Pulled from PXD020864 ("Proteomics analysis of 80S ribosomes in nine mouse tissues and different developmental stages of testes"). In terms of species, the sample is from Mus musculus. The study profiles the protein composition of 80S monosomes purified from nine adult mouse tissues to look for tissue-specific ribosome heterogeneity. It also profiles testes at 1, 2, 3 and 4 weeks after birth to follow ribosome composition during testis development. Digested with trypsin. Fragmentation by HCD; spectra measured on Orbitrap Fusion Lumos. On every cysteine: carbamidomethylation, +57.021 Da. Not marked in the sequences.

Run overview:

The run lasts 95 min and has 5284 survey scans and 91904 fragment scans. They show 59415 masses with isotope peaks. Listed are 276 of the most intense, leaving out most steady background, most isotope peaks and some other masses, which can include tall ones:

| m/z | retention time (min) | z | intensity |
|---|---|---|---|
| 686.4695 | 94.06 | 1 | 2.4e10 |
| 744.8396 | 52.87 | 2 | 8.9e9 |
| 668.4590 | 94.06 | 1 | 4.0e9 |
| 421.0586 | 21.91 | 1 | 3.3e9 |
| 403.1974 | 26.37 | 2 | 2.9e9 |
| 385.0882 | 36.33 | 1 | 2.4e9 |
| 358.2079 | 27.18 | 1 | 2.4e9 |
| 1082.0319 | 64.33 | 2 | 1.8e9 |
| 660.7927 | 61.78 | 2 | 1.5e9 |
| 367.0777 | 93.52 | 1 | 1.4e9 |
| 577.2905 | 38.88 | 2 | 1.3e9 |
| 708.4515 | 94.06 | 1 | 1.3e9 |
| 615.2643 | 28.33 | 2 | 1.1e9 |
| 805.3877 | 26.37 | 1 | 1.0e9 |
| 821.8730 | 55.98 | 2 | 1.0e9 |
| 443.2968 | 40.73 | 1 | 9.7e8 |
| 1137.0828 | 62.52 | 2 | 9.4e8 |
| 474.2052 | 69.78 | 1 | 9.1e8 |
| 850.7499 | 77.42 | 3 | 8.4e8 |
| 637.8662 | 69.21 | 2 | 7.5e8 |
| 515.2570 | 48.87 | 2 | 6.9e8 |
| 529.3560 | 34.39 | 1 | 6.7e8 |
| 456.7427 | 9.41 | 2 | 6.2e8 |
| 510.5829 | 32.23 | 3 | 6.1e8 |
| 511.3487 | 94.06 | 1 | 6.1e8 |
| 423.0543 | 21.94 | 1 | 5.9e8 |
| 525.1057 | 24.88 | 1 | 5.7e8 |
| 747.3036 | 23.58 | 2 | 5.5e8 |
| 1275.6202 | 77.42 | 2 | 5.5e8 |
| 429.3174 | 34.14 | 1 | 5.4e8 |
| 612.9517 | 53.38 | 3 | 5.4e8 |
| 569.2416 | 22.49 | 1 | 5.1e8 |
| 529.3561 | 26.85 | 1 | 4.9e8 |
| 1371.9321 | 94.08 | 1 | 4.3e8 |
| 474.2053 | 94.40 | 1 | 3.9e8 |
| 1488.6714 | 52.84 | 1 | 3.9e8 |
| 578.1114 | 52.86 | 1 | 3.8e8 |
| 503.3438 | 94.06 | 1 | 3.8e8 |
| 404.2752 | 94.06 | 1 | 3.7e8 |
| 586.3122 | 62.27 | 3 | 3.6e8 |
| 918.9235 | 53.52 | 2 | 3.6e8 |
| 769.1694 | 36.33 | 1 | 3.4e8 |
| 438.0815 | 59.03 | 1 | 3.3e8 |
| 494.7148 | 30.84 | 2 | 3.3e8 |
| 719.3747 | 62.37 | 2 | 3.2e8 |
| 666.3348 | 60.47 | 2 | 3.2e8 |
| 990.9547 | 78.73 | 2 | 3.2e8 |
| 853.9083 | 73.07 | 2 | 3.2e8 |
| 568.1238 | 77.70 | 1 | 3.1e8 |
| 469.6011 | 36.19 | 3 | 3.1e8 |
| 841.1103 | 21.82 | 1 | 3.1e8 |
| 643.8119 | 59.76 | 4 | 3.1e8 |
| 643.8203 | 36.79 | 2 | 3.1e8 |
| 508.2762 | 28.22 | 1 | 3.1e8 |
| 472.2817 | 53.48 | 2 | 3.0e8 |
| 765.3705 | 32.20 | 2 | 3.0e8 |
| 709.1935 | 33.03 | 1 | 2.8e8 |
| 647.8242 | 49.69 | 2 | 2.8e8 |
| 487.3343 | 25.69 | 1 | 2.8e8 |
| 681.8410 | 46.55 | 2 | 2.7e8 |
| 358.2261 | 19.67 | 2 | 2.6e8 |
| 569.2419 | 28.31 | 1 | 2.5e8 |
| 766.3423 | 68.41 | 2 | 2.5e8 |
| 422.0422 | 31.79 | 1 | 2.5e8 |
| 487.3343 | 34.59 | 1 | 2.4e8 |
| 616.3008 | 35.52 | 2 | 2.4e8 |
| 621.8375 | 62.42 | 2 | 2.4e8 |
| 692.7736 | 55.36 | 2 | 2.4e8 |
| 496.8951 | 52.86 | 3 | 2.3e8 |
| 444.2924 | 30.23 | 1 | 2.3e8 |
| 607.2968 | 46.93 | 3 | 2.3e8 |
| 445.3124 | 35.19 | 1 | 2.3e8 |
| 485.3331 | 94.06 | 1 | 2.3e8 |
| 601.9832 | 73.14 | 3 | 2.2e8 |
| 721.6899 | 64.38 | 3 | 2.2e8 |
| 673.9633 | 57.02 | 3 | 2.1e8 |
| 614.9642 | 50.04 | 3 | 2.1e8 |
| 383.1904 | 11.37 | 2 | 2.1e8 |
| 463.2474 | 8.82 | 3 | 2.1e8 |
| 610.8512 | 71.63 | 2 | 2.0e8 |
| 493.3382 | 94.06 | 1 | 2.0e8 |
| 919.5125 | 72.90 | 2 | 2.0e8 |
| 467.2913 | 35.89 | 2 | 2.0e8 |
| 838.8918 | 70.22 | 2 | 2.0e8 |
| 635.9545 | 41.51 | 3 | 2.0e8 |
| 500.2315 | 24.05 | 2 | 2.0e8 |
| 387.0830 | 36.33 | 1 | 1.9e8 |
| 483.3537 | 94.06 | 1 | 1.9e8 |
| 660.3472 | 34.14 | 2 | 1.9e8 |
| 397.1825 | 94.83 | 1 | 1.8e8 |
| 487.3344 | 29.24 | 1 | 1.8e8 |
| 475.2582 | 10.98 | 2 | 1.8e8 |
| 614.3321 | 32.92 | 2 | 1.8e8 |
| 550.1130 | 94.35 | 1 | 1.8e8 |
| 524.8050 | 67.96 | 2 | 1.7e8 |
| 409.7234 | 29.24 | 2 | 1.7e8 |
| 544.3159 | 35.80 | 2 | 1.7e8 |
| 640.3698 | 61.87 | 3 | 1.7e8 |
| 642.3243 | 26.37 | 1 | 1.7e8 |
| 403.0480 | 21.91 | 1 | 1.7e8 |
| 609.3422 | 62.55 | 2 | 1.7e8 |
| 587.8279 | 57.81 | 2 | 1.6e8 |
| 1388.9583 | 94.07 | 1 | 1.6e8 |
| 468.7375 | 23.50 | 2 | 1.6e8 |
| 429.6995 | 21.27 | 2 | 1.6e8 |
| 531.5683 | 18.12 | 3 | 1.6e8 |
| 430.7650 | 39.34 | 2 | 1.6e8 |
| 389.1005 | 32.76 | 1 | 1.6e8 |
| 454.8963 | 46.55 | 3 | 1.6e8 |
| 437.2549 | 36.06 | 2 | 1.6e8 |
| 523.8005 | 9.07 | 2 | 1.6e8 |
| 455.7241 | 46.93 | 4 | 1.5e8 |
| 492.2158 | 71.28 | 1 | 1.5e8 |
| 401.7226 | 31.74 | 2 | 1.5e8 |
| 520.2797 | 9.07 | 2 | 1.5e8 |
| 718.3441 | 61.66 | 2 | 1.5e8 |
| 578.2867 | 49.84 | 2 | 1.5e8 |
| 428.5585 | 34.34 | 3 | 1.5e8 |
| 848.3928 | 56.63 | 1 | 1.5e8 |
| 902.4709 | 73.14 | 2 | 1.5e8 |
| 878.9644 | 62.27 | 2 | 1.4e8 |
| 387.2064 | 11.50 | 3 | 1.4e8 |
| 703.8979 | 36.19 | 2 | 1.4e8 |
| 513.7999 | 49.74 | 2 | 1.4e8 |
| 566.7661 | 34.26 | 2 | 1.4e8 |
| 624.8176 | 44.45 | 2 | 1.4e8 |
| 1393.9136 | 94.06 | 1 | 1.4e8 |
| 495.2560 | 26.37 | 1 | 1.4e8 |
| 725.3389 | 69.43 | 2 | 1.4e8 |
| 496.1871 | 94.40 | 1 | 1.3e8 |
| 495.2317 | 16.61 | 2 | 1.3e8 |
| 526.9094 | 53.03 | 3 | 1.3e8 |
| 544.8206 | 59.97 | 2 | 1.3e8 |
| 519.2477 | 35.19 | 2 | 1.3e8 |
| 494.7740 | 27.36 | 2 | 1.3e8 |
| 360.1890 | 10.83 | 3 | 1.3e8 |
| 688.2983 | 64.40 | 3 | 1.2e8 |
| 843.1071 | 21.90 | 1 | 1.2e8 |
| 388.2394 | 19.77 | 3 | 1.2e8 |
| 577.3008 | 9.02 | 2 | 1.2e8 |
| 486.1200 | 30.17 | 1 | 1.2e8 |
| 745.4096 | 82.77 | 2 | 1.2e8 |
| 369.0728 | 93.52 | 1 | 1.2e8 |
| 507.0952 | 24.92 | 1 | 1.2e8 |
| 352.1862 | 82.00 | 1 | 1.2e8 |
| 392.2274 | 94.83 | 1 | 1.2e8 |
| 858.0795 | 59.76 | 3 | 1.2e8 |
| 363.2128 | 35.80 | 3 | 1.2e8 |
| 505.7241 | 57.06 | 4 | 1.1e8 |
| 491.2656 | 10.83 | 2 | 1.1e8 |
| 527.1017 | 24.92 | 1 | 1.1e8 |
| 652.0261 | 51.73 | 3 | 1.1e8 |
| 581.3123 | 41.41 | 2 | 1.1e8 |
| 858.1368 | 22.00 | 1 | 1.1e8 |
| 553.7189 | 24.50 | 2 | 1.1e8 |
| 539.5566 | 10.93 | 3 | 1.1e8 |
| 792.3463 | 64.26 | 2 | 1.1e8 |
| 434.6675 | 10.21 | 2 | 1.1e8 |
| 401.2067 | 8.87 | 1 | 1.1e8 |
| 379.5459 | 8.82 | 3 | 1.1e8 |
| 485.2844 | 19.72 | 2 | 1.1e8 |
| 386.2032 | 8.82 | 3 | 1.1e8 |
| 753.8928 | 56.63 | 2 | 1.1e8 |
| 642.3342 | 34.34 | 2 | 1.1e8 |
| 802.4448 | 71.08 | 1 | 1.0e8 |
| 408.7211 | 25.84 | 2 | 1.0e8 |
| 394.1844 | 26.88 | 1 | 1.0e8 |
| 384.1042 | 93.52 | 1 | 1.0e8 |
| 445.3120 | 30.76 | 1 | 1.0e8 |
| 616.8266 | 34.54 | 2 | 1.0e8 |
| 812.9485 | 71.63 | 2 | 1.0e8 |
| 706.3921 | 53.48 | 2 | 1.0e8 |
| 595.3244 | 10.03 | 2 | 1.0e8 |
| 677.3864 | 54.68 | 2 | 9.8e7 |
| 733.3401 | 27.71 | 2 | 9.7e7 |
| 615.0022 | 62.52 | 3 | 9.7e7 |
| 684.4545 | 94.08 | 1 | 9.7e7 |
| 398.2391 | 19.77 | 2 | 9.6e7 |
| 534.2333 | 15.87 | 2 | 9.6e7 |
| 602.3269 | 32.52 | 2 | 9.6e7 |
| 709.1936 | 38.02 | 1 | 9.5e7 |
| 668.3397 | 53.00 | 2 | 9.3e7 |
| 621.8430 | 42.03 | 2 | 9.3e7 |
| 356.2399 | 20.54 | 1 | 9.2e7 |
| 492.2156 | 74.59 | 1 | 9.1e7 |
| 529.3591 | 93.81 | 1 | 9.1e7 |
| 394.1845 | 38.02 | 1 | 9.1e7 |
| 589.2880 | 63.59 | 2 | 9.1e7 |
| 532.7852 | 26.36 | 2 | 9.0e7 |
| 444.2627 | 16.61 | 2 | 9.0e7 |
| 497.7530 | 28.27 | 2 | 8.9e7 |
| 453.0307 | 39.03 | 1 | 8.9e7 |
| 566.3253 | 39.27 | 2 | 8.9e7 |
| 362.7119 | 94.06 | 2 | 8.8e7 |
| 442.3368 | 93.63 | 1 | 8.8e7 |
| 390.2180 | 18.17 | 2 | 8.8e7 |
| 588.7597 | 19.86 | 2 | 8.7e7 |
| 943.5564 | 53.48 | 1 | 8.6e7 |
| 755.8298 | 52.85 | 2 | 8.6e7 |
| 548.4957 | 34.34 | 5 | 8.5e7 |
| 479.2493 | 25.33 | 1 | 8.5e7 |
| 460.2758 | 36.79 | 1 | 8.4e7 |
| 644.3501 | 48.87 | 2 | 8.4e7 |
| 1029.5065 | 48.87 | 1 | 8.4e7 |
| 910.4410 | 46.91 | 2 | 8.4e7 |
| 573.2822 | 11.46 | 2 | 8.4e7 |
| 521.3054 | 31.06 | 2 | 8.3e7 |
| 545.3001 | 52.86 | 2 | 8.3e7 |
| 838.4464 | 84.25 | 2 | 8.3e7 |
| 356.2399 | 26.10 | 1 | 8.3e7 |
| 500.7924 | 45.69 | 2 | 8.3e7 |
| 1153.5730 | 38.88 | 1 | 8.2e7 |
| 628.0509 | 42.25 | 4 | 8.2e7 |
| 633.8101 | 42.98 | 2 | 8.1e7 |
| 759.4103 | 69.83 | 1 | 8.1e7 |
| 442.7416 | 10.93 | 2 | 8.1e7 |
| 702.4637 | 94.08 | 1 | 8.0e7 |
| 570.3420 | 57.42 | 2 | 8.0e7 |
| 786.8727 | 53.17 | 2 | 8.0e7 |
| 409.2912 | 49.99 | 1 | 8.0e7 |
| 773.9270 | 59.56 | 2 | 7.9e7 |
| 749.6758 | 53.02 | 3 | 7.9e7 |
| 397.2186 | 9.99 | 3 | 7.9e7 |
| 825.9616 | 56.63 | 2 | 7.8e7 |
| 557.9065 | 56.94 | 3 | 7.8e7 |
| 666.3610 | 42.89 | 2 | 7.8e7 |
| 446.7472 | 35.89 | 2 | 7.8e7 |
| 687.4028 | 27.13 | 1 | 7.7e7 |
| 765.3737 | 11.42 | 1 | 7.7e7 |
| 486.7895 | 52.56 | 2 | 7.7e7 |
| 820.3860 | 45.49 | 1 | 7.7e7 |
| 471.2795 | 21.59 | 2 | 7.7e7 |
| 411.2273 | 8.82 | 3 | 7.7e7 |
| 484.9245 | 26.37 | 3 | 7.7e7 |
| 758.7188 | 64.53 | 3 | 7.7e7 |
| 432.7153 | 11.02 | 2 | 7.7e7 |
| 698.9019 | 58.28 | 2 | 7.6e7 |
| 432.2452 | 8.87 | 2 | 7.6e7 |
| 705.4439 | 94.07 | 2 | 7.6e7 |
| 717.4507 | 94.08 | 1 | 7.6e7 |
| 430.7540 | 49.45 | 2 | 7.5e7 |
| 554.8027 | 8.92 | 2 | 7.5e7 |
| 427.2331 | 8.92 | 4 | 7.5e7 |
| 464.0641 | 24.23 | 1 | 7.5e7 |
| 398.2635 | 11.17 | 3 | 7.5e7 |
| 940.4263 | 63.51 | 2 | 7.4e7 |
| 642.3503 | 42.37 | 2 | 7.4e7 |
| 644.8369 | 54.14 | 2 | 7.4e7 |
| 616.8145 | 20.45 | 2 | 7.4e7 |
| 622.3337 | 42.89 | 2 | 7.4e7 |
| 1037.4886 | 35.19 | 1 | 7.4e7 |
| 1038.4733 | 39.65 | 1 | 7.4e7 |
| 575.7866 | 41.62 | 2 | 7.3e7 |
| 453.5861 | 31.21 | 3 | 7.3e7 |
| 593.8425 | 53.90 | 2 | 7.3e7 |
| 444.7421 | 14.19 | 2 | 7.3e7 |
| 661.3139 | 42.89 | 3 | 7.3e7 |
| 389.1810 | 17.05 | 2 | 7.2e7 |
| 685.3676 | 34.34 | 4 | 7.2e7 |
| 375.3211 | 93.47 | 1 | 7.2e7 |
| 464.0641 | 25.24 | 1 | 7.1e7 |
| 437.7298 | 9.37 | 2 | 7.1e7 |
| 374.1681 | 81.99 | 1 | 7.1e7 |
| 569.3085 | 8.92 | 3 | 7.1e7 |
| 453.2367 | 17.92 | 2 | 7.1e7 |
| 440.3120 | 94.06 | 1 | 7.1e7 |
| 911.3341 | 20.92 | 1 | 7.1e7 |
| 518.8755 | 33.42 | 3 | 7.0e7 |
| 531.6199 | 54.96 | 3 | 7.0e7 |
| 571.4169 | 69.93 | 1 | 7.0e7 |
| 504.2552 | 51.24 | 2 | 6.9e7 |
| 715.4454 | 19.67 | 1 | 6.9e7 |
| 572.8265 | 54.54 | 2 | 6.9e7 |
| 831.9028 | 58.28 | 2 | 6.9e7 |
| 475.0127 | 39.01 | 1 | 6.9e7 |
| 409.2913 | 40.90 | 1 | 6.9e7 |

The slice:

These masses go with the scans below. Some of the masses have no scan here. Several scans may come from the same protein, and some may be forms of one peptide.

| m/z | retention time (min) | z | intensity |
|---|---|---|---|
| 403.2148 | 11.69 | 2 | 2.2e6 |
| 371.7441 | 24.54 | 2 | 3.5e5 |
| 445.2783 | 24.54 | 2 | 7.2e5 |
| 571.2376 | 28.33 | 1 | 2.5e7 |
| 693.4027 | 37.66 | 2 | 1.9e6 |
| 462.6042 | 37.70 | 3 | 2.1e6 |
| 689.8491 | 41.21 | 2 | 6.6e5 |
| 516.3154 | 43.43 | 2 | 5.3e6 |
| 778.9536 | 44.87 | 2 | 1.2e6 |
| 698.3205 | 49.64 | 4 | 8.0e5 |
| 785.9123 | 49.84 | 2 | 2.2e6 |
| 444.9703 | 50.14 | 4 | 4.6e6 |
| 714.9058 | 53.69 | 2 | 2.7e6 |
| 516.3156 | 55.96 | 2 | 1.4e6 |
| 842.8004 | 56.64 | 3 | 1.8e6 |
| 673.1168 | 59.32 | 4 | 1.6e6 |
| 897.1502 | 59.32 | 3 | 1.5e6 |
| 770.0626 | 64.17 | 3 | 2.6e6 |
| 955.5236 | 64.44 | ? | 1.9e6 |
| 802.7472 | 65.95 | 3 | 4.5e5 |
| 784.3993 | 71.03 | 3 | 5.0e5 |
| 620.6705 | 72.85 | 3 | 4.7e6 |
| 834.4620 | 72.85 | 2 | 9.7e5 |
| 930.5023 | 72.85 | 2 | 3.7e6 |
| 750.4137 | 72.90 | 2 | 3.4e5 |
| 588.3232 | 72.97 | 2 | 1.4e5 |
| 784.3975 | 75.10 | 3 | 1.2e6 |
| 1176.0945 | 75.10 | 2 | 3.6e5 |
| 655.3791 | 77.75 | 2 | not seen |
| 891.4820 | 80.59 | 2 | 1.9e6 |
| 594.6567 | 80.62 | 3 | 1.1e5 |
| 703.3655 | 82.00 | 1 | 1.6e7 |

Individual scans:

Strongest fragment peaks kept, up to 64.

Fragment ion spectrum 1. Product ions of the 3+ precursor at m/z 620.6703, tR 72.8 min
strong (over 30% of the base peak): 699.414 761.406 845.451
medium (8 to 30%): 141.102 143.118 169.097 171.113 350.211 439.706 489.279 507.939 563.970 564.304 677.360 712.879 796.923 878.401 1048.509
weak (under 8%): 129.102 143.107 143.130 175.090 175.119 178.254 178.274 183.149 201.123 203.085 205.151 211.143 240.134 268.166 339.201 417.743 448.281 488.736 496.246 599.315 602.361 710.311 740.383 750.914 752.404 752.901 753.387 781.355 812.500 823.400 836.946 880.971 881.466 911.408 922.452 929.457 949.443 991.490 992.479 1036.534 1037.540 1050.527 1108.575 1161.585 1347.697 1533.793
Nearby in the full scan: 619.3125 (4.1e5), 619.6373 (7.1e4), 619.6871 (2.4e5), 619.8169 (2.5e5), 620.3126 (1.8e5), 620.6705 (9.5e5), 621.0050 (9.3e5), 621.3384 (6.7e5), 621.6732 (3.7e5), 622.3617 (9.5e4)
Assigned peaks: {"761.41": "y14++", "845.45": "y16++", "699.41": "y6", "350.21": "y6++", "796.92": "y15++", "169.10": "int AP", "141.10": "int AP-CO", "143.12": "a2", "171.11": "b2", "1048.51": "b11", "489.28": "y4", "564.30": "y16+++ 13C", "677.36": "y12++", "712.88": "y13++", "563.97": "y16+++", "812.50": "y7", "602.36": "y5", "881.47": "y17++ 13C", "175.12": "y1", "599.32": "y10++", "880.97": "y17++", "183.15": "int IP-CO", "752.90": "y14-H2O++ 13C", "752.40": "y14-H2O++", "268.17": "b3", "211.14": "int IP", "240.13": "int APA", "1161.59": "b12", "339.20": "b4", "201.12": "int IS"}
Interpretation: VAPAPAGVFTDIPISNIR + a sodium ion in place of a proton (+21.982 Da) (site open)
Probability: 90%
Source protein: Dihydrolipoyllysine-residue acetyltransferase component of pyruvate dehydrogenase complex, mitochondrial (Dlat, Q8BMF4)

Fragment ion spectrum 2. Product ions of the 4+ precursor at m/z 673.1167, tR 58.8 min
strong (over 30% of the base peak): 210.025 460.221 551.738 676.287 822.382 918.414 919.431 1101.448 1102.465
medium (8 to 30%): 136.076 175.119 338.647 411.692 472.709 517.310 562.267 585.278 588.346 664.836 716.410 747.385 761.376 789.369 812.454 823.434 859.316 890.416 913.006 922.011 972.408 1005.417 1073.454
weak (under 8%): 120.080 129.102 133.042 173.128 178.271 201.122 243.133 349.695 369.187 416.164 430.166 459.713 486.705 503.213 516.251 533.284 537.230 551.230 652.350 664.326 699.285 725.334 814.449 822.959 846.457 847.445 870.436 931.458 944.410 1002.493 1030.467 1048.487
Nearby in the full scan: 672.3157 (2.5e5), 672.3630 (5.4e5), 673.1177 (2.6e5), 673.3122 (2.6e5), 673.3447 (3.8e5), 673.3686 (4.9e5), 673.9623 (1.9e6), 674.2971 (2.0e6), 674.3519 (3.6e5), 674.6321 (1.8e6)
Assigned peaks: {"588.35": "y6", "517.31": "y5", "716.41": "y7", "913.01": "b17-H2O++", "175.12": "y1", "922.01": "b17++", "136.08": "imm. Y", "822.96": "b15++", "847.45": "y8", "931.46": "y9-NH3", "814.45": "b15-NH3++"}
Interpretation: YSLPPHQKVPLPSLSPTMQAGTIAR
Probability: 90%
Source protein: Dihydrolipoyllysine-residue acetyltransferase component of pyruvate dehydrogenase complex, mitochondrial (Dlat, Q8BMF4)

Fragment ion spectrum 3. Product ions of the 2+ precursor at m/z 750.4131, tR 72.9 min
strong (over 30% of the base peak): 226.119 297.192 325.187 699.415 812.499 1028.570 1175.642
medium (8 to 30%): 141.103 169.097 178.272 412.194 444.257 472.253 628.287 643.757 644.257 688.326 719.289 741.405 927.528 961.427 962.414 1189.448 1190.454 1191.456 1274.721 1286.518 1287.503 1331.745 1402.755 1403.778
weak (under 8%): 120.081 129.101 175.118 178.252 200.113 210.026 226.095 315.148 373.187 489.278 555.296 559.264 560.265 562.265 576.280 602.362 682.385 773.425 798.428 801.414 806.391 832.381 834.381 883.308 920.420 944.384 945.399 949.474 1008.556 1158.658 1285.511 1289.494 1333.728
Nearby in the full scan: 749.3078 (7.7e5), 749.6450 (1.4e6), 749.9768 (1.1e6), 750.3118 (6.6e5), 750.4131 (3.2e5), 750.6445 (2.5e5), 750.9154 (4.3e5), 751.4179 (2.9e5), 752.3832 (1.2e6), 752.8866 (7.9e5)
Against scan 1, this peptide measures about 360.18 Da lighter. Shared peaks include scan 1's y1, y4, y5, y6 and y7. Shifted by that mass: scan 1's b11 to 688.33 (b7 here), b12 to 801.41 (b8 here).
Assigned peaks: {"699.42": "y6", "1175.64": "y10", "297.19": "a4", "226.12": "b3", "1028.57": "y9", "812.50": "y7", "325.19": "b4", "927.53": "y8", "169.10": "b2", "688.33": "b7", "141.10": "a2", "472.25": "b5", "444.26": "a5", "1274.72": "y11", "741.41": "precursor-H2O++", "489.28": "y4", "175.12": "y1", "120.08": "imm. F", "801.41": "b8", "682.39": "y6-NH3", "555.30": "b6-H2O", "602.36": "y5"}
Interpretation: PAGVFTDIPISNIR
Probability: 99%
Source protein: Dihydrolipoyllysine-residue acetyltransferase component of pyruvate dehydrogenase complex, mitochondrial (Dlat, Q8BMF4)

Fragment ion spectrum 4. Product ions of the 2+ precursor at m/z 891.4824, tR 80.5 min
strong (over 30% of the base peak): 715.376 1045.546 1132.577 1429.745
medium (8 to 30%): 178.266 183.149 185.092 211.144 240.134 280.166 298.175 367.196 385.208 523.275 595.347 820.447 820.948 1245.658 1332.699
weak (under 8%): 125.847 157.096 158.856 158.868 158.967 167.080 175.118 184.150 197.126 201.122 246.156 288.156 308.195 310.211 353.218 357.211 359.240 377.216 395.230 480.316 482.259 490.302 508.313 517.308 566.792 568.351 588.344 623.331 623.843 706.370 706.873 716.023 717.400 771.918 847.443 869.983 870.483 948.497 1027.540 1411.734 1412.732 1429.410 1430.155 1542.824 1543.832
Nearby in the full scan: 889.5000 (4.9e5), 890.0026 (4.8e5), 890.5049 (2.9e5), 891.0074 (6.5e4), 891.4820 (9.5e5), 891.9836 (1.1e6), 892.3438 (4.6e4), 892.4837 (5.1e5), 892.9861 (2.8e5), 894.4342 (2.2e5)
Relative to scan 2, this peptide measures about 907.49 Da lighter. Shared peaks include that scan's y1, y5, y6 and y8.
Assigned peaks: {"1045.55": "y10", "715.38": "y14++", "1429.75": "y14", "1132.58": "y11", "240.13": "b2", "183.15": "int PL-CO", "385.21": "int PSLS", "211.14": "int PL", "280.17": "int LPS-H2O", "1245.66": "y12", "1332.70": "y13", "185.09": "int PS", "820.95": "y16++ 13C", "298.18": "int LPS", "523.28": "y10++", "820.45": "y16++", "595.35": "int PLPSLS", "706.87": "y14-H2O++ 13C", "706.37": "y14-H2O++", "847.44": "y8", "948.50": "y9", "167.08": "int PS-H2O", "588.34": "y6", "771.92": "y15++", "353.22": "b3", "395.23": "int PLPS", "517.31": "y5", "1543.83": "y15 13C", "1412.73": "y14-H2O 13C", "566.79": "y11++", "175.12": "y1", "508.31": "int PLPSL", "157.10": "int PS-CO", "1542.82": "y15", "1411.73": "y14-H2O", "201.12": "int SL", "623.33": "y12++", "184.15": "int PL-CO 13C", "288.16": "int SLS", "246.16": "y2", "308.20": "int PLP", "482.26": "int PSLSP", "1027.54": "y10-H2O", "359.24": "y3"}
Interpretation: (carb)-VPLPSLSPTMQAGTIAR
Probability: 85%
Source protein: Dihydrolipoyllysine-residue acetyltransferase component of pyruvate dehydrogenase complex, mitochondrial (Dlat, Q8BMF4)

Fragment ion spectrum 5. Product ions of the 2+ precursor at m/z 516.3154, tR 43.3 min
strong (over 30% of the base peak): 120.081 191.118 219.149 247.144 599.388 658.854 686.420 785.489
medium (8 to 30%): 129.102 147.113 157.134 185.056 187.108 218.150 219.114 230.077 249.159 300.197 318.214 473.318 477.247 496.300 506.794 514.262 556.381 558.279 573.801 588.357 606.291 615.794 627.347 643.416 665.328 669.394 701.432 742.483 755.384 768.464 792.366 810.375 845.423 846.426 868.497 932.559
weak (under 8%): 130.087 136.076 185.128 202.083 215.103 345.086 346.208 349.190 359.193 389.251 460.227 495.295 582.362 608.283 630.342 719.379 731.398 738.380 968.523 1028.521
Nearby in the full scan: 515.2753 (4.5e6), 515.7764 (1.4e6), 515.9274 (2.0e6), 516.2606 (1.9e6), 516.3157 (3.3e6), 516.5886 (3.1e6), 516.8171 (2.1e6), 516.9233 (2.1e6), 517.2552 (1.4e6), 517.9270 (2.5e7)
Assigned peaks: {"219.15": "a2", "247.14": "b2", "120.08": "imm. F", "785.49": "y7", "686.42": "y6", "599.39": "y5", "157.13": "int LA-CO", "147.11": "y1", "768.46": "y7-NH3", "868.50": "b8-NH3", "300.20": "y5++", "669.39": "y6-NH3", "187.11": "int VS", "129.10": "y1-H2O", "932.56": "y8", "318.21": "y2", "582.36": "y5-NH3", "389.25": "y3", "185.13": "int LA", "130.09": "y1-NH3"}
Interpretation: VFVSPLAK(carb)K
Probability: 90%
Source protein: Dihydrolipoyllysine-residue acetyltransferase component of pyruvate dehydrogenase complex, mitochondrial (Dlat, Q8BMF4)

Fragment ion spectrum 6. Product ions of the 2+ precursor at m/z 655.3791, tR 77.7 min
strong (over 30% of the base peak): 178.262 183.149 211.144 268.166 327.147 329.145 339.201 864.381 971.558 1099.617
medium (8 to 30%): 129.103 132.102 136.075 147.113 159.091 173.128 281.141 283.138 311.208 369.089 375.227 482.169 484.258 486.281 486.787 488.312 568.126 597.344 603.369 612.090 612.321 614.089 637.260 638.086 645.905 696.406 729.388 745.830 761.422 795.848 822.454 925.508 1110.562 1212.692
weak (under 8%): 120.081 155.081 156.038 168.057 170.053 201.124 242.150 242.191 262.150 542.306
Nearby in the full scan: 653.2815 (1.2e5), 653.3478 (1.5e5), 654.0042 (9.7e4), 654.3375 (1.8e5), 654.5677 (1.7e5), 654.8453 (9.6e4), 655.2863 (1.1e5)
Assigned peaks: {"183.15": "a2", "971.56": "y8", "1099.62": "y10", "268.17": "b3", "339.20": "b4", "211.14": "b2", "311.21": "a4", "1212.69": "y11", "597.34": "int PLCII", "484.26": "int PLCI", "696.41": "int PLCIIV", "147.11": "y1", "375.23": "y3", "129.10": "y1-H2O", "486.28": "y8++", "488.31": "y4", "822.45": "b8", "761.42": "y6", "242.15": "int LGA"}
Interpretation: PLGAPLCIIVEK
Probability: 99%
Source protein: Dihydrolipoyllysine-residue acetyltransferase component of pyruvate dehydrogenase complex, mitochondrial (Dlat, Q8BMF4)

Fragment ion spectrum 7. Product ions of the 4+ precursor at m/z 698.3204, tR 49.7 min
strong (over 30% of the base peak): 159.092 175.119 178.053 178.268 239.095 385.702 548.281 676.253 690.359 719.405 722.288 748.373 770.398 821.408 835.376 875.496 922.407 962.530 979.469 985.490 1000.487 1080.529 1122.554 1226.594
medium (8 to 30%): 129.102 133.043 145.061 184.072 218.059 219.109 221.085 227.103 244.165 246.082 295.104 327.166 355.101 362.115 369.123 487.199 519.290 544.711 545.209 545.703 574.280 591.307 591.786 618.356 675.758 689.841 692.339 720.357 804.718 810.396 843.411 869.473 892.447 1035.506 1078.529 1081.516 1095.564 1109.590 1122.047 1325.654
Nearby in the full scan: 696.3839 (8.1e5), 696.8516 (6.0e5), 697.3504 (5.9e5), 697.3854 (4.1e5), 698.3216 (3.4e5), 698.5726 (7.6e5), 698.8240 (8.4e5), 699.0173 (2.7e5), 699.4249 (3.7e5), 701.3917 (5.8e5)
Assigned peaks: {"722.29": "y6", "922.41": "y8", "835.38": "y7", "175.12": "y1", "159.09": "imm. W", "748.37": "y21+++", "985.49": "y18++", "1122.55": "y21++ 13C", "133.04": "imm. C(cam)", "1035.51": "y9", "810.40": "y22+++", "843.41": "y15++", "362.12": "b4", "1122.05": "y21++", "184.07": "b3-H2O", "1078.53": "y20++", "145.06": "b2"}
Interpretation: GSGCWSSVGNIHAGKQELSIGTNCDR
Probability: 90%
Source protein: Meprin A subunit beta (Mep1b, Q61847)

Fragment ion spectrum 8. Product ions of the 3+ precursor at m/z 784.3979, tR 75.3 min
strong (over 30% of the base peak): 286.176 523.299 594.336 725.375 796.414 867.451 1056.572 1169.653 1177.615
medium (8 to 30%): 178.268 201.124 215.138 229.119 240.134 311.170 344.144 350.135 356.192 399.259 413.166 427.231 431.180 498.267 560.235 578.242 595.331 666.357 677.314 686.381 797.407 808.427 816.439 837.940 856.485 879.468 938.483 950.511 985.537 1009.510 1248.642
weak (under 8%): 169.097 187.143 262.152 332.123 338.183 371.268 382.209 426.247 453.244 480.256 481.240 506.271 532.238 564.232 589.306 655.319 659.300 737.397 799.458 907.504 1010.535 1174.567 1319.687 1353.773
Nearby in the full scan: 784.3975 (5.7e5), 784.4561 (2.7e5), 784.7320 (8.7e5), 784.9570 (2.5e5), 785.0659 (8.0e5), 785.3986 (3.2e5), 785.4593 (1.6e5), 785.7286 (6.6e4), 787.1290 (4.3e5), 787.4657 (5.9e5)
Assigned peaks: {"523.30": "y5", "1177.62": "y13", "796.41": "y8", "725.38": "y7", "594.34": "y6", "867.45": "y9", "677.31": "b6", "560.24": "b5-H2O", "498.27": "int PSK(carb)AA", "201.12": "a2", "578.24": "b5", "938.48": "y10", "229.12": "b2", "837.94": "y18++", "1009.51": "y11", "1248.64": "y14", "431.18": "b4", "413.17": "b4-H2O", "240.13": "int AAP", "311.17": "int AAPA", "427.23": "int PSK(carb)A", "356.19": "int PSK(carb)", "344.14": "b3", "350.14": "int DSF", "426.25": "y4", "659.30": "b6-H2O", "332.12": "int DSF-H2O", "338.18": "int PSK(carb)-H2O", "262.15": "y5++", "453.24": "int PAAAAA", "1319.69": "y15", "737.40": "y16-NH3++", "1174.57": "b11", "382.21": "int PAAAA", "589.31": "y13++", "506.27": "y5-NH3", "169.10": "int AP"}
Interpretation: DIDSFVPSK(carb)AAPAAAAAMAPPGPR
Probability: 90%
Source protein: Dihydrolipoyllysine-residue acetyltransferase component of pyruvate dehydrogenase complex, mitochondrial (Dlat, Q8BMF4)

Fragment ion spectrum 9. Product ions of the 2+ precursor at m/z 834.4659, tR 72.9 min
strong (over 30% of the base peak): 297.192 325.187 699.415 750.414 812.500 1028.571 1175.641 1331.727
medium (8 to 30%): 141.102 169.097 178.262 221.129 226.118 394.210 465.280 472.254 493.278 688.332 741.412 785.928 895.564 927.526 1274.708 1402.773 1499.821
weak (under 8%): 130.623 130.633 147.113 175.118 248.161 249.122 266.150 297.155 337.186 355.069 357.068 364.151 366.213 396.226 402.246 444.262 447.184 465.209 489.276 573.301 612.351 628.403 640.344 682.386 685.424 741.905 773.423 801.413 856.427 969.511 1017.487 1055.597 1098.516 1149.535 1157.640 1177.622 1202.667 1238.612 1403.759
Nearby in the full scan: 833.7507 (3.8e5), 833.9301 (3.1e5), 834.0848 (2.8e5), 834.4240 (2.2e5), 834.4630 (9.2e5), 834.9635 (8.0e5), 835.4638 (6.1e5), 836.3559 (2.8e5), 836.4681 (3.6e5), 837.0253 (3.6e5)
Relative to scan 3, this peptide measures about 168.11 Da heavier. Recurring here: that scan's y1, y4, y6, y7, y8, y9, y10 and y11. Moved by the same mass: that scan's b5 to 640.34 (b7 here), b7 to 856.43 (b9 here), b8 to 969.51 (b10 here).
Assigned peaks: {"1175.64": "y10", "750.41": "y14++", "699.42": "y6", "1028.57": "y9", "812.50": "y7", "1331.73": "y12", "325.19": "int PAGV", "169.10": "b2", "927.53": "y8", "226.12": "int PAG", "1499.82": "y14", "141.10": "a2", "1402.77": "y13", "1274.71": "y11", "493.28": "b6", "394.21": "b5", "221.13": "int FT-CO", "472.25": "y4-NH3", "465.28": "a6", "785.93": "y15++", "741.41": "y14-H2O++", "337.19": "b4", "856.43": "b9", "489.28": "y4", "266.15": "b3", "364.15": "int FTD", "640.34": "b7", "249.12": "int FT", "175.12": "y1", "573.30": "int PAGVFT", "741.91": "y14-NH3++", "682.39": "y6-NH3", "1157.64": "y10-H2O", "969.51": "b10", "612.35": "a7", "366.21": "a5", "297.16": "int APAG", "402.25": "y3"}
Interpretation: PAPAGVFTDIPISNIR
Probability: 90%
Source protein: Dihydrolipoyllysine-residue acetyltransferase component of pyruvate dehydrogenase complex, mitochondrial (Dlat, Q8BMF4)

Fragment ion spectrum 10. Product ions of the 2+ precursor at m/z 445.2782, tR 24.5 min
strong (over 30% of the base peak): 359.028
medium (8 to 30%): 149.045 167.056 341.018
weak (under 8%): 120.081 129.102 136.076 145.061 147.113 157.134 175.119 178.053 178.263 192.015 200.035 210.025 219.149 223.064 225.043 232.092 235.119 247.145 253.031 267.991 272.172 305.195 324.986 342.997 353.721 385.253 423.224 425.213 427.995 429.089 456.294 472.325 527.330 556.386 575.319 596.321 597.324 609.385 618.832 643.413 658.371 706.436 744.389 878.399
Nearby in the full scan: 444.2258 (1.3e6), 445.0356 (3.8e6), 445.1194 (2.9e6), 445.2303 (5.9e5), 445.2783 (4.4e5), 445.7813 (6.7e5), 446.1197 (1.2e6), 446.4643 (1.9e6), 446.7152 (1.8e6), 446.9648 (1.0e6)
Assigned peaks: {"219.15": "a2", "643.41": "y6", "120.08": "imm. F", "129.10": "y1-H2O", "147.11": "y1", "556.39": "y5", "247.15": "b2"}
Interpretation: FVSPLAKK
Probability: 35%
Source protein: Dihydrolipoyllysine-residue acetyltransferase component of pyruvate dehydrogenase complex, mitochondrial (Dlat, Q8BMF4), if the peptide is right

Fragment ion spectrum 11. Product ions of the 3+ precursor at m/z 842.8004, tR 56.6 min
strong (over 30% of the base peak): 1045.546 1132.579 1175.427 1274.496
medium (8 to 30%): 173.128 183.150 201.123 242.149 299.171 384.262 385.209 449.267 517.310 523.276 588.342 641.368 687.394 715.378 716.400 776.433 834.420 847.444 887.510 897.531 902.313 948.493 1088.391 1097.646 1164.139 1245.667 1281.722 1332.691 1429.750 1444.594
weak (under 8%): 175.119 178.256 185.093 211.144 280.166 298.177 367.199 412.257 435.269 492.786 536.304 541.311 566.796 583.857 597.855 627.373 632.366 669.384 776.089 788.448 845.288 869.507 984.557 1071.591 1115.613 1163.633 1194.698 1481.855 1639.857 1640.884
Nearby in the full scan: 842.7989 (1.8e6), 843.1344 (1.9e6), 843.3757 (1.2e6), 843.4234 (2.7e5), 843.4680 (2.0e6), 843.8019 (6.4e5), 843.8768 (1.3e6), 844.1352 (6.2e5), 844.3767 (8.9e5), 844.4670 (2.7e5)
Against scan 2, the neutral mass is about 163.06 Da lighter. Recurring here: scan 2's y1, y5, y6, y7 and y8.
Assigned peaks: {"1045.55": "y10", "1132.58": "y11", "523.28": "y10++", "1429.75": "y14", "173.13": "a2", "716.40": "y7", "715.38": "y14++", "1097.65": "b10", "588.34": "y6", "641.37": "b12++", "847.44": "y8", "948.49": "y9", "887.51": "b8", "1245.67": "y12", "1164.14": "y22++ 13C", "517.31": "y5", "201.12": "b2", "385.21": "int PSLS", "1281.72": "b12", "183.15": "int LP-CO", "1332.69": "y13", "687.39": "int PPHQKV", "566.80": "y11++", "632.37": "b12-H2O++", "211.14": "int LP", "1639.86": "y16", "776.09": "y22+++", "869.51": "b8-H2O", "298.18": "b3", "185.09": "int PS", "280.17": "b3-H2O", "1194.70": "b11", "788.45": "b7", "597.86": "b11++", "984.56": "b9", "492.79": "b9++", "1481.86": "b14", "175.12": "y1", "1163.63": "y22++"}
Interpretation: SLPPHQKVPLPSLSPTMQAGTIAR
Probability: 99%
Source protein: Dihydrolipoyllysine-residue acetyltransferase component of pyruvate dehydrogenase complex, mitochondrial (Dlat, Q8BMF4)

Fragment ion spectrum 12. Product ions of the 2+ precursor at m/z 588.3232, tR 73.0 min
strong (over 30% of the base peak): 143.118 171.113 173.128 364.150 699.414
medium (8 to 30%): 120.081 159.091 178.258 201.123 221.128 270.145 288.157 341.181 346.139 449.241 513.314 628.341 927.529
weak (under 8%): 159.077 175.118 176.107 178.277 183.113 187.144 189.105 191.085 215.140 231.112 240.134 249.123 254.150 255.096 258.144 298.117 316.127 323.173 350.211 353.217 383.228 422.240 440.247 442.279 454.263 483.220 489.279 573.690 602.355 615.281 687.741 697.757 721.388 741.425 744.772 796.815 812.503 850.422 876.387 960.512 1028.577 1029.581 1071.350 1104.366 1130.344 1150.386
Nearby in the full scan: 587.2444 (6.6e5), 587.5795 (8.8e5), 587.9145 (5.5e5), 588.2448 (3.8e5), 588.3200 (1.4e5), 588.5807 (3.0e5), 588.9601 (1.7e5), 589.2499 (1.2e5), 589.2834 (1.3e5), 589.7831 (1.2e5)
Relative to scan 3, this peptide measures about 324.18 Da lighter. Shared peaks include that scan's y1, y4, y5, y6, y7, y8 and y9. Moved by the same mass: scan 3's b7 to 364.15 (b3 here).
Assigned peaks: {"699.41": "y6", "364.15": "b3", "173.13": "int IS-CO", "120.08": "imm. F", "201.12": "int IS", "346.14": "b3-H2O", "927.53": "y8", "221.13": "a2", "249.12": "b2", "350.21": "y6++", "231.11": "b2-H2O", "812.50": "y7", "175.12": "y1", "602.36": "y5", "489.28": "y4", "183.11": "int IS-H2O", "1028.58": "y9"}
Interpretation: FTDIPISNIR
Probability: 99%
Source protein: Dihydrolipoyllysine-residue acetyltransferase component of pyruvate dehydrogenase complex, mitochondrial (Dlat, Q8BMF4)

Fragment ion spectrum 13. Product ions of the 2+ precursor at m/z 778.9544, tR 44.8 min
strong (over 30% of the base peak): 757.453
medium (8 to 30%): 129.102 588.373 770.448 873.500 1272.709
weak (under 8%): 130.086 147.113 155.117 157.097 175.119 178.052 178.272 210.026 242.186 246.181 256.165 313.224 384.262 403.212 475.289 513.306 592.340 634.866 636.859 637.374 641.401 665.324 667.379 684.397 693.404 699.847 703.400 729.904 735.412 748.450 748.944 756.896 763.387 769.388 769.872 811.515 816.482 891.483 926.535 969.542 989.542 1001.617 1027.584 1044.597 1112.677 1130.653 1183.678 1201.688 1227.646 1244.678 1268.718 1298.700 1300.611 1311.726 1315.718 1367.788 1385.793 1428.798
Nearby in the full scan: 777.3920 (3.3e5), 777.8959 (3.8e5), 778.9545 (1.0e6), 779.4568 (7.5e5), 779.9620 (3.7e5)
Assigned peaks: {"770.45": "precursor-NH3++", "129.10": "y1-H2O", "873.50": "y8", "588.37": "y5", "147.11": "y1", "684.40": "b6", "246.18": "y2", "703.40": "y6", "1298.70": "y12-NH3", "1315.72": "y12", "256.17": "int LAA", "313.22": "b3", "475.29": "y4", "242.19": "b2", "1227.65": "y11-NH3", "513.31": "b5", "130.09": "y1-NH3", "1027.58": "y9-NH3", "816.48": "y7", "1044.60": "y9", "384.26": "b4", "592.34": "b11++", "1428.80": "y13", "1244.68": "y11", "667.38": "b6-NH3", "969.54": "b9", "1311.73": "b12", "1183.68": "b11"}
Interpretation: KLAAEK(carb)GIDLTQVK
Probability: 90%
Source protein: Dihydrolipoyllysine-residue acetyltransferase component of pyruvate dehydrogenase complex, mitochondrial (Dlat, Q8BMF4)

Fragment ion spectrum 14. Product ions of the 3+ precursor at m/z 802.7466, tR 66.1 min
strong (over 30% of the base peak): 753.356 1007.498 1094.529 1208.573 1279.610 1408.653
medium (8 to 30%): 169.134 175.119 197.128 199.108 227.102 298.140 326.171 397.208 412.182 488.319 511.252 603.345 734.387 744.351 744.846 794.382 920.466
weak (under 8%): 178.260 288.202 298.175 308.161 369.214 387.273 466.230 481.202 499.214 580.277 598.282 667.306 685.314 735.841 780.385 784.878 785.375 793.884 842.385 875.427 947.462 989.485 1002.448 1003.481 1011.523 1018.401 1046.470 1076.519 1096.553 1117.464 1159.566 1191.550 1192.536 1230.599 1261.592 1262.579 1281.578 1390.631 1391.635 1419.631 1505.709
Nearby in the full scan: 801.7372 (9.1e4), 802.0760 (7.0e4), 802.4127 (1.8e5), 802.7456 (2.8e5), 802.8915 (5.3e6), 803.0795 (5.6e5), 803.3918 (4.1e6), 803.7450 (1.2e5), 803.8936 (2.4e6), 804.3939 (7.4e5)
Assigned peaks: {"175.12": "y1", "1046.47": "y8", "1159.57": "y9", "947.46": "y15++", "1230.60": "y10", "580.28": "y9++", "842.39": "y6"}
Interpretation: IATVQHEFLHALGFWHEQSR
Probability: 90%
Source protein: Meprin A subunit beta (Mep1b, Q61847)
Apparently also in the isolation window: VPEANSSWMDTVIR [z=2] - b2 197.13, y2 288.20, b3 326.17, y3 387.27, b4 397.21, y4 488.32, b5 511.25, b6 598.28, y5 603.35, b7 685.31, y6 734.39, y7 920.47, y8 1007.50, y9 1094.53, b10 1117.46, y10 1208.57, y11 1279.61, y12 1408.65, y13 1505.71

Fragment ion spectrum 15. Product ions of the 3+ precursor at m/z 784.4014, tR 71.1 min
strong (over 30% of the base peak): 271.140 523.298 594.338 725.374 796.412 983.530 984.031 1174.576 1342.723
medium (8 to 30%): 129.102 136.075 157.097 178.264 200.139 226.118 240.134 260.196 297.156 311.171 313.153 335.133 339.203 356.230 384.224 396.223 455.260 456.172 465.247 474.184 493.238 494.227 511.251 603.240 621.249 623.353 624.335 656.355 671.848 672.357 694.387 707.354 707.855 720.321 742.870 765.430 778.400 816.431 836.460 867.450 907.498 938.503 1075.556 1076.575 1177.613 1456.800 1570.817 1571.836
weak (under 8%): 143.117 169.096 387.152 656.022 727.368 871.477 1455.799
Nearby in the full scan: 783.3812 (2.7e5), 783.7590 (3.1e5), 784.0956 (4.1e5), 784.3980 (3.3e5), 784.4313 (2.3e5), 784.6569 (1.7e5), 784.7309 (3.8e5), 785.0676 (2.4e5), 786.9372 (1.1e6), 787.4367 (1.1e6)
The same precursor as scan 8, but 4 min earlier. A modification may sit on another residue here, which would move the fragments between the two sites. Recurring here: that scan's b11, y5, y6, y7, y8, y9, y10 and y13.
Assigned peaks: {"523.30": "y5", "796.41": "y8", "1174.58": "b11", "725.37": "y7", "594.34": "y6", "603.24": "b5-H2O", "867.45": "y9", "720.32": "b6", "456.17": "b4-H2O", "938.50": "y10", "240.13": "int AAP", "742.87": "b15++", "707.86": "b14++ 13C", "707.35": "b14++", "384.22": "int PSKA", "621.25": "b5", "1177.61": "y13", "455.26": "int PSKAA", "671.85": "b13++", "816.43": "y18++", "474.18": "b4", "311.17": "int AAPA", "778.40": "b16++", "387.15": "b3"}
Interpretation: (carb)-DIDSFVPSKAAPAAAAAMAPPGPR
Probability: 65%
Source protein: Dihydrolipoyllysine-residue acetyltransferase component of pyruvate dehydrogenase complex, mitochondrial (Dlat, Q8BMF4), if the peptide is right

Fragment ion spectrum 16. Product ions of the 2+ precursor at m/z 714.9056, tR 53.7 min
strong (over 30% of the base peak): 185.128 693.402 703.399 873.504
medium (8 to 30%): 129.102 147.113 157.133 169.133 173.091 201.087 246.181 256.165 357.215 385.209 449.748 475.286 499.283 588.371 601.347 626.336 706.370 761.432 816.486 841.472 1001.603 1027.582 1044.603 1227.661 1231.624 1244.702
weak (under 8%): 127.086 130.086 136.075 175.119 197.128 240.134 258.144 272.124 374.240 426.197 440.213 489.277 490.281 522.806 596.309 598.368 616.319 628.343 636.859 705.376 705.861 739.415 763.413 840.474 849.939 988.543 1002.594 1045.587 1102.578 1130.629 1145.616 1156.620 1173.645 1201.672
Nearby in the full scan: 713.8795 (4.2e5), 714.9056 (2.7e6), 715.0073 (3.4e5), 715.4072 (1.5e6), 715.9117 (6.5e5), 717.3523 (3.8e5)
Compared with scan 13, the neutral mass is about 128.10 Da lighter. Shared peaks include scan 13's y1, y2, y4, y5, y6, y7, y8 and y9. Moved by the same mass: scan 13's b3 to 185.13 (b2 here), b4 to 256.17 (b3 here), b5 to 385.21 (b4 here).
Assigned peaks: {"873.50": "y8", "703.40": "y6", "185.13": "b2", "1027.58": "y9-NH3", "256.17": "b3", "475.29": "y4", "157.13": "a2", "588.37": "y5", "816.49": "y7", "1227.66": "y11-NH3", "147.11": "y1", "201.09": "int AE", "1044.60": "y9", "246.18": "y2", "129.10": "y1-H2O", "385.21": "b4", "357.22": "y3-NH3", "173.09": "int AE-CO", "1156.62": "y10-NH3", "522.81": "y9++", "374.24": "y3", "1173.65": "y10", "596.31": "b6-NH3", "272.12": "int AAE", "130.09": "y1-NH3"}
Interpretation: LAAEK(carb)GIDLTQVK
Probability: 90%
Source protein: Dihydrolipoyllysine-residue acetyltransferase component of pyruvate dehydrogenase complex, mitochondrial (Dlat, Q8BMF4)

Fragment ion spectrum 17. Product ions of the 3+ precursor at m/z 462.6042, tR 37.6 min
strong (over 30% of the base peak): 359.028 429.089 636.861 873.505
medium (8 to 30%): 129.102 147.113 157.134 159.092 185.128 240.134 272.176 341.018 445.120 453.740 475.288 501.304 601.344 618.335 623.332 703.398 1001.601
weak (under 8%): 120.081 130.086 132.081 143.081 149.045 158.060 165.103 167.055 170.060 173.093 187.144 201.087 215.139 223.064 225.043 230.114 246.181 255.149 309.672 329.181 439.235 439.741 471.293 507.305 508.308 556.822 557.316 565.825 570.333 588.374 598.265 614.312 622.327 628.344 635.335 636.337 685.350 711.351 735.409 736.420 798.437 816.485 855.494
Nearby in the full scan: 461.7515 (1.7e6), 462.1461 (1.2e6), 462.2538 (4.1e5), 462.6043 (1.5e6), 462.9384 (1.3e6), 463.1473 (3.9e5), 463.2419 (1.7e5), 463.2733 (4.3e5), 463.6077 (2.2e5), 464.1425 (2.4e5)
Compared with scan 16, the neutral mass is about 43.01 Da lighter. Recurring here: that scan's b2, y1, y2, y4, y5, y6, y7 and y8. Shifted by that mass, divided by the ion's charge: that scan's y9 to 1001.60, y9++ to 501.30.
Assigned peaks: {"636.86": "y12++", "873.51": "y8", "601.34": "y11++", "129.10": "y1-H2O", "157.13": "a2", "501.30": "y9++", "703.40": "y6", "185.13": "b2", "475.29": "y4", "147.11": "y1", "1001.60": "y9", "588.37": "y5", "246.18": "y2", "816.49": "y7", "565.83": "y10++", "628.34": "y12-NH3++", "556.82": "y10-H2O++", "130.09": "y1-NH3", "557.32": "y10-NH3++", "798.44": "b8", "855.49": "y8-H2O", "329.18": "int AEK"}
Interpretation: LAAEKGIDLTQVK
Probability: 99%
Source protein: Dihydrolipoyllysine-residue acetyltransferase component of pyruvate dehydrogenase complex, mitochondrial (Dlat, Q8BMF4)

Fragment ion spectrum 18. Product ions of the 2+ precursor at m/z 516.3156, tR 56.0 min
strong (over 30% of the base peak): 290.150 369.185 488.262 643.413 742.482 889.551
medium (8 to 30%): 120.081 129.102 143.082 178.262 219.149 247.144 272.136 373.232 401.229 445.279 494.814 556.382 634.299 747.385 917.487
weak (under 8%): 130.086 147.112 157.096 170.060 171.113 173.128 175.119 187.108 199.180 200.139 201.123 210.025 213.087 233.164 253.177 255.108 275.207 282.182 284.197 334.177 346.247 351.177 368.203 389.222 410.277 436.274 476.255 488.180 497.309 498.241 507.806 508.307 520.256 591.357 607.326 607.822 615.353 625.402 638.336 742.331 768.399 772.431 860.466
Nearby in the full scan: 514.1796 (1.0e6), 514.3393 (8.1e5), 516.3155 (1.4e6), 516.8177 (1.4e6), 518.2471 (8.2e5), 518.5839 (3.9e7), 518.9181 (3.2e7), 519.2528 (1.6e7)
Assigned peaks: {"643.41": "y6", "742.48": "y7", "889.55": "y8", "290.15": "b2", "120.08": "imm. F", "556.38": "y5", "143.08": "b1", "247.14": "int FV", "219.15": "int FV-CO", "445.28": "y8++", "272.14": "b2-H2O", "129.10": "y1-H2O", "389.22": "b3", "275.21": "y2", "147.11": "y1", "346.25": "y3", "410.28": "int PLAK", "508.31": "precursor-NH3++ 13C", "282.18": "int PLA", "130.09": "y1-NH3", "200.14": "int AK", "476.26": "b4", "507.81": "precursor-NH3++", "625.40": "y6-H2O", "187.11": "int VS", "334.18": "int FVS", "436.27": "y8-H2O++"}
Interpretation: (carb)-VFVSPLAKK
Probability: 85%
Source protein: Dihydrolipoyllysine-residue acetyltransferase component of pyruvate dehydrogenase complex, mitochondrial (Dlat, Q8BMF4)

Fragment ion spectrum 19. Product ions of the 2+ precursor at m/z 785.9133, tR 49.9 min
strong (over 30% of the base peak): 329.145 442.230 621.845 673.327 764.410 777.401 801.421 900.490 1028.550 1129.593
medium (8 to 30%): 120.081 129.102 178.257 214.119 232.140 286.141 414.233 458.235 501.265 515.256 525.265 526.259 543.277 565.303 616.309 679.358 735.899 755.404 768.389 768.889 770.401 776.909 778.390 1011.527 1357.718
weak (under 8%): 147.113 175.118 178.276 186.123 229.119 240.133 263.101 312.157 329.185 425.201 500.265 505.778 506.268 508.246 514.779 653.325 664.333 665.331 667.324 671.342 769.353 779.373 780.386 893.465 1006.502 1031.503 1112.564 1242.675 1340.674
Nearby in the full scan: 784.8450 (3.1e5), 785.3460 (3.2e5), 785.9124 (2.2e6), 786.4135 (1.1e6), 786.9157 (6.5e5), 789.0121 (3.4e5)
Assigned peaks: {"673.33": "y7", "801.42": "y8", "777.40": "precursor-NH3++", "329.15": "b3", "1129.59": "y11", "900.49": "y9", "1028.55": "y10", "621.85": "y12++", "442.23": "b4", "543.28": "b5", "525.27": "b5-H2O", "515.26": "y5", "232.14": "y2", "565.30": "y11++", "679.36": "y13++", "776.91": "precursor-H2O++", "1357.72": "y13", "214.12": "b2", "616.31": "y6", "770.40": "b7", "1011.53": "y10-NH3", "414.23": "a4", "458.24": "y4", "735.90": "y14++", "175.12": "y1", "1242.68": "y12", "506.27": "y10-NH3++", "229.12": "int ID", "653.33": "b6-H2O", "1112.56": "y11-NH3", "514.78": "y10++", "186.12": "a2", "671.34": "b6", "1340.67": "y13-NH3", "505.78": "y10-H2O++"}
Interpretation: (carb)-GIDLTQVKGTGPEGR
Probability: 90%
Source protein: Dihydrolipoyllysine-residue acetyltransferase component of pyruvate dehydrogenase complex, mitochondrial (Dlat, Q8BMF4)

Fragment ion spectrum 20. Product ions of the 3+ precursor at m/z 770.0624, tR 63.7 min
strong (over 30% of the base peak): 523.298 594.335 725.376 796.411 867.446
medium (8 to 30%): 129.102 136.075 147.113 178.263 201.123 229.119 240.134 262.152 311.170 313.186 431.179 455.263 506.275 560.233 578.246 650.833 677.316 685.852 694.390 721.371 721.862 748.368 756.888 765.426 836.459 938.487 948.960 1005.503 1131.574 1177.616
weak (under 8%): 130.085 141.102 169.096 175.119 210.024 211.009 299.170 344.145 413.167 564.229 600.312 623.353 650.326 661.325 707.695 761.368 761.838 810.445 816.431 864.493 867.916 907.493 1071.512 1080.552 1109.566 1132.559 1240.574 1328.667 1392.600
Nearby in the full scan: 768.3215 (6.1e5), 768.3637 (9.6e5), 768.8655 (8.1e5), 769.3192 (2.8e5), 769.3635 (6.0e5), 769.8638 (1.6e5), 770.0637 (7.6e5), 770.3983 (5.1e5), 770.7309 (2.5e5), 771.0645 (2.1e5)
Against scan 8, this peptide measures about 43.01 Da lighter. Recurring here: scan 8's y5, y5++, y6, y7, y8, y9, y10 and y13. Shifted by that mass, divided by the ion's charge: scan 8's b11 to 1131.57, y18++ to 816.43.
Assigned peaks: {"523.30": "y5", "725.38": "y7", "796.41": "y8", "867.45": "y9", "594.34": "y6", "1131.57": "b11", "721.37": "b15++", "677.32": "b6", "756.89": "b16++", "201.12": "a2", "685.85": "b14++", "1177.62": "y13", "455.26": "int PSKAA", "560.23": "b5-H2O", "748.37": "b16-NH3++", "938.49": "y10", "240.13": "int AAP", "578.25": "b5", "506.28": "y5-NH3", "311.17": "int AAPA", "431.18": "b4", "313.19": "int PSK", "229.12": "b2", "262.15": "y5++", "816.43": "y18++", "1080.55": "y12", "141.10": "int AP-CO", "344.15": "b3", "650.33": "b13++", "413.17": "b4-H2O", "169.10": "int AP", "175.12": "y1"}
Interpretation: DIDSFVPSKAAPAAAAAMAPPGPR
Probability: 99%
Source protein: Dihydrolipoyllysine-residue acetyltransferase component of pyruvate dehydrogenase complex, mitochondrial (Dlat, Q8BMF4)

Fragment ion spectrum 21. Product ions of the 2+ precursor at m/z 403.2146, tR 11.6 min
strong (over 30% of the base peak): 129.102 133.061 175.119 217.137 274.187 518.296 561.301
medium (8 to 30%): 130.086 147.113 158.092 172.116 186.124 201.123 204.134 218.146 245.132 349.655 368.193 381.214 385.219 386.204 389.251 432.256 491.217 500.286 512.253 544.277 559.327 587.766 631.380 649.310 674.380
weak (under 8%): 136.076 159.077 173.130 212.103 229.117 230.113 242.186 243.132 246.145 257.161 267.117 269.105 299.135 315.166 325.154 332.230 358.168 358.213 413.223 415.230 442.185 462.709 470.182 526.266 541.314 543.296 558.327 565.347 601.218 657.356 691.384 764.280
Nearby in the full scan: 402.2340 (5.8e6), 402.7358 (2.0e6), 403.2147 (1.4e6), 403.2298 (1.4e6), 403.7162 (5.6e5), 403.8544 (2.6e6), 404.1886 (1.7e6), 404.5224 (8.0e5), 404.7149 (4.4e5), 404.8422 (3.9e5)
Assigned peaks: {"217.14": "a2", "129.10": "y1-H2O", "561.30": "y5", "674.38": "y6", "147.11": "y1", "432.26": "y4", "544.28": "y5-NH3", "186.12": "y2-H2O", "245.13": "b2", "204.13": "y2", "130.09": "y1-NH3", "657.36": "y6-NH3", "415.23": "y4-NH3"}
Interpretation: MLEGK(carb)GK
Probability: 60%
Alternatives: (carb)-MLEGKGK 15%
The peaks do not settle the modification site.
Source protein: Dihydrolipoyllysine-residue acetyltransferase component of pyruvate dehydrogenase complex, mitochondrial (Dlat, Q8BMF4), if the peptide is right

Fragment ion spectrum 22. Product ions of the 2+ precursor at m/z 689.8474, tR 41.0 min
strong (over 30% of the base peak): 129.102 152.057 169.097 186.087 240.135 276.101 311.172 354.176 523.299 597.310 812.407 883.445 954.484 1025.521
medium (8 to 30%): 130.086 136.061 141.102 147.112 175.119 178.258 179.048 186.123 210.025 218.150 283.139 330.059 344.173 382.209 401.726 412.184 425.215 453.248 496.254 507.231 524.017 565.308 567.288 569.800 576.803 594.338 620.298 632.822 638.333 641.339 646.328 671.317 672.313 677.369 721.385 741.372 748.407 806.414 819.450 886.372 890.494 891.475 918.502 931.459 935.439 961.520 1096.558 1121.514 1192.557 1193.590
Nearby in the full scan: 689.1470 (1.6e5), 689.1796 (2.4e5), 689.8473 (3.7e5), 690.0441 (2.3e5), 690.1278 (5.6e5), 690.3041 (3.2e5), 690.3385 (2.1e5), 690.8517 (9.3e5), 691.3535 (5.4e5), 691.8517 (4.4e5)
Relative to scan 20, the neutral mass is about 929.49 Da lighter. The peaks in common include that scan's y1, y5 and y6.
Assigned peaks: {"523.30": "y5", "883.45": "y9", "954.48": "y10", "240.14": "int APA", "597.31": "y13++", "311.17": "int APAA", "812.41": "y8", "169.10": "int AP", "186.09": "b2", "354.18": "b4", "1025.52": "y11", "594.34": "y6", "496.25": "b6", "741.37": "y7", "1096.56": "y12", "425.22": "b5", "382.21": "int PAAAA", "453.25": "int PAAAAA", "175.12": "y1", "819.45": "y9-CH4SO", "283.14": "b3", "748.41": "y8-CH4SO", "567.29": "b7", "935.44": "b11-H2O", "961.52": "y11-CH4SO", "638.33": "b8", "632.82": "y14++", "677.37": "y7-CH4SO", "141.10": "int AP-CO", "565.31": "y13-CH4SO++"}
Interpretation: (carb)-AAPAAAAAM(ox)APPGPR
Probability: 85%
Source protein: Dihydrolipoyllysine-residue acetyltransferase component of pyruvate dehydrogenase complex, mitochondrial (Dlat, Q8BMF4)

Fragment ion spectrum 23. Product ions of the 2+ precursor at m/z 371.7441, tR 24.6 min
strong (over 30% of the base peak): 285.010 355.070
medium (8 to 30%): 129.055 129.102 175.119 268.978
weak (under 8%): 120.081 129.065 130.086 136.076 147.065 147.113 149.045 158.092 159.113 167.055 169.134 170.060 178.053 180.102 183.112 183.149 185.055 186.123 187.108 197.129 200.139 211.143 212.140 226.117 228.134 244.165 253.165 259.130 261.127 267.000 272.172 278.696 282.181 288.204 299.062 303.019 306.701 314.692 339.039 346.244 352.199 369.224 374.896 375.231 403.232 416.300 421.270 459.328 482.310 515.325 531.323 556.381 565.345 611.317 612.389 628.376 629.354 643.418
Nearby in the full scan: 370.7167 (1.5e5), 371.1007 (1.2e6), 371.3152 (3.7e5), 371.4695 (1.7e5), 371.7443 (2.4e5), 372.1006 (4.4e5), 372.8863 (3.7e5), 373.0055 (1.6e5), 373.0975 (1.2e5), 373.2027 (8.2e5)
Against scan 18, the neutral mass is about 289.14 Da lighter. Shared peaks include that scan's y1, y3, y5 and y6. Moved by the same mass: that scan's b4 to 187.11 (b2 here).
Assigned peaks: {"129.10": "y1-H2O", "147.11": "y1", "556.38": "y5", "159.11": "a2", "278.70": "y5++", "130.09": "y1-NH3", "643.42": "y6", "187.11": "b2", "459.33": "y4", "346.24": "y3"}
Interpretation: VSPLAKK
Probability: 70%
Source protein: Dihydrolipoyllysine-residue acetyltransferase component of pyruvate dehydrogenase complex, mitochondrial (Dlat, Q8BMF4), if the peptide is right

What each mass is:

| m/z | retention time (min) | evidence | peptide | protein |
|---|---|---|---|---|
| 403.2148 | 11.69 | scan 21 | MLEGK(carb)GK (uncertain) | Dlat, if the peptide is right |
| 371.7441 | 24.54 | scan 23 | VSPLAKK (uncertain) | Dlat, if the peptide is right |
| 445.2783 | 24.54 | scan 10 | FVSPLAKK (only a guess) | Dlat, if the peptide is right |
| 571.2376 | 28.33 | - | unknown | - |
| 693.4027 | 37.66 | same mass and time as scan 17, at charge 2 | LAAEKGIDLTQVK | Dlat |
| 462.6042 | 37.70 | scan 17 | LAAEKGIDLTQVK | Dlat |
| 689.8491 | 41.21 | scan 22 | (carb)-AAPAAAAAM(ox)APPGPR | Dlat |
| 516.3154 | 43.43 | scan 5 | VFVSPLAK(carb)K | Dlat |
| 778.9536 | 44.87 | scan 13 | KLAAEK(carb)GIDLTQVK | Dlat |
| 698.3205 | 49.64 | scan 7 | GSGCWSSVGNIHAGKQELSIGTNCDR | Mep1b |
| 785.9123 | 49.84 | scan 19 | (carb)-GIDLTQVKGTGPEGR | Dlat |
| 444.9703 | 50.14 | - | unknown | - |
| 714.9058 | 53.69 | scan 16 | LAAEK(carb)GIDLTQVK | Dlat |
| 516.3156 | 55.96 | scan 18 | (carb)-VFVSPLAKK | Dlat |
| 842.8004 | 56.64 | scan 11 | SLPPHQKVPLPSLSPTMQAGTIAR | Dlat |
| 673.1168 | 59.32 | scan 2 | YSLPPHQKVPLPSLSPTMQAGTIAR | Dlat |
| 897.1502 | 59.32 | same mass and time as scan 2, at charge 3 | YSLPPHQKVPLPSLSPTMQAGTIAR | Dlat |
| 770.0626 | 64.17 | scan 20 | DIDSFVPSKAAPAAAAAMAPPGPR | Dlat |
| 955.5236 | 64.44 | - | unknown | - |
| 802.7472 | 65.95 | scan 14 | IATVQHEFLHALGFWHEQSR | Mep1b |
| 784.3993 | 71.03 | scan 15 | (carb)-DIDSFVPSKAAPAAAAAMAPPGPR (uncertain) | Dlat, if the peptide is right |
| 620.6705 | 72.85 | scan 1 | VAPAPAGVFTDIPISNIR + a sodium ion in place of a proton (+21.982 Da) (site open) | Dlat |
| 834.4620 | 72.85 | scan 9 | PAPAGVFTDIPISNIR | Dlat |
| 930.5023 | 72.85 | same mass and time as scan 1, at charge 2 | VAPAPAGVFTDIPISNIR, carrying a sodium ion in place of a proton (+21.982 Da) at an undetermined site | Dlat |
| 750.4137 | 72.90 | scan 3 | PAGVFTDIPISNIR | Dlat |
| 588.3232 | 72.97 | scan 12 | FTDIPISNIR | Dlat |
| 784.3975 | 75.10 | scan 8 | DIDSFVPSK(carb)AAPAAAAAMAPPGPR | Dlat |
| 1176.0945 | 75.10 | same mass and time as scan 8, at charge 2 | DIDSFVPSK(carb)AAPAAAAAMAPPGPR | Dlat |
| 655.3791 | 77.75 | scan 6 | PLGAPLCIIVEK | Dlat |
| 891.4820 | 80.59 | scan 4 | (carb)-VPLPSLSPTMQAGTIAR | Dlat |
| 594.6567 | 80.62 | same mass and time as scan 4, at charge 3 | (carb)-VPLPSLSPTMQAGTIAR | Dlat |
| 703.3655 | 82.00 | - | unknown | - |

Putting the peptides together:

- Scans 1, 2, 3, 4, 5, 6, 8, 9, 11, 12, 13, 16, 17, 18, 19, 20 and 22: 14 peptides of Dihydrolipoyllysine-residue acetyltransferase component of pyruvate dehydrogenase complex, mitochondrial (Dlat, Q8BMF4). These scans cover residues 85-109, 284-295, 350-378 and 383-424 of its 642 residues. Scans 10, 15, 21 and 23 may belong here too.
- Scans 7 and 14: 2 peptides of Meprin A subunit beta (Mep1b, Q61847). These scans cover residues 122-167 of its 704 residues.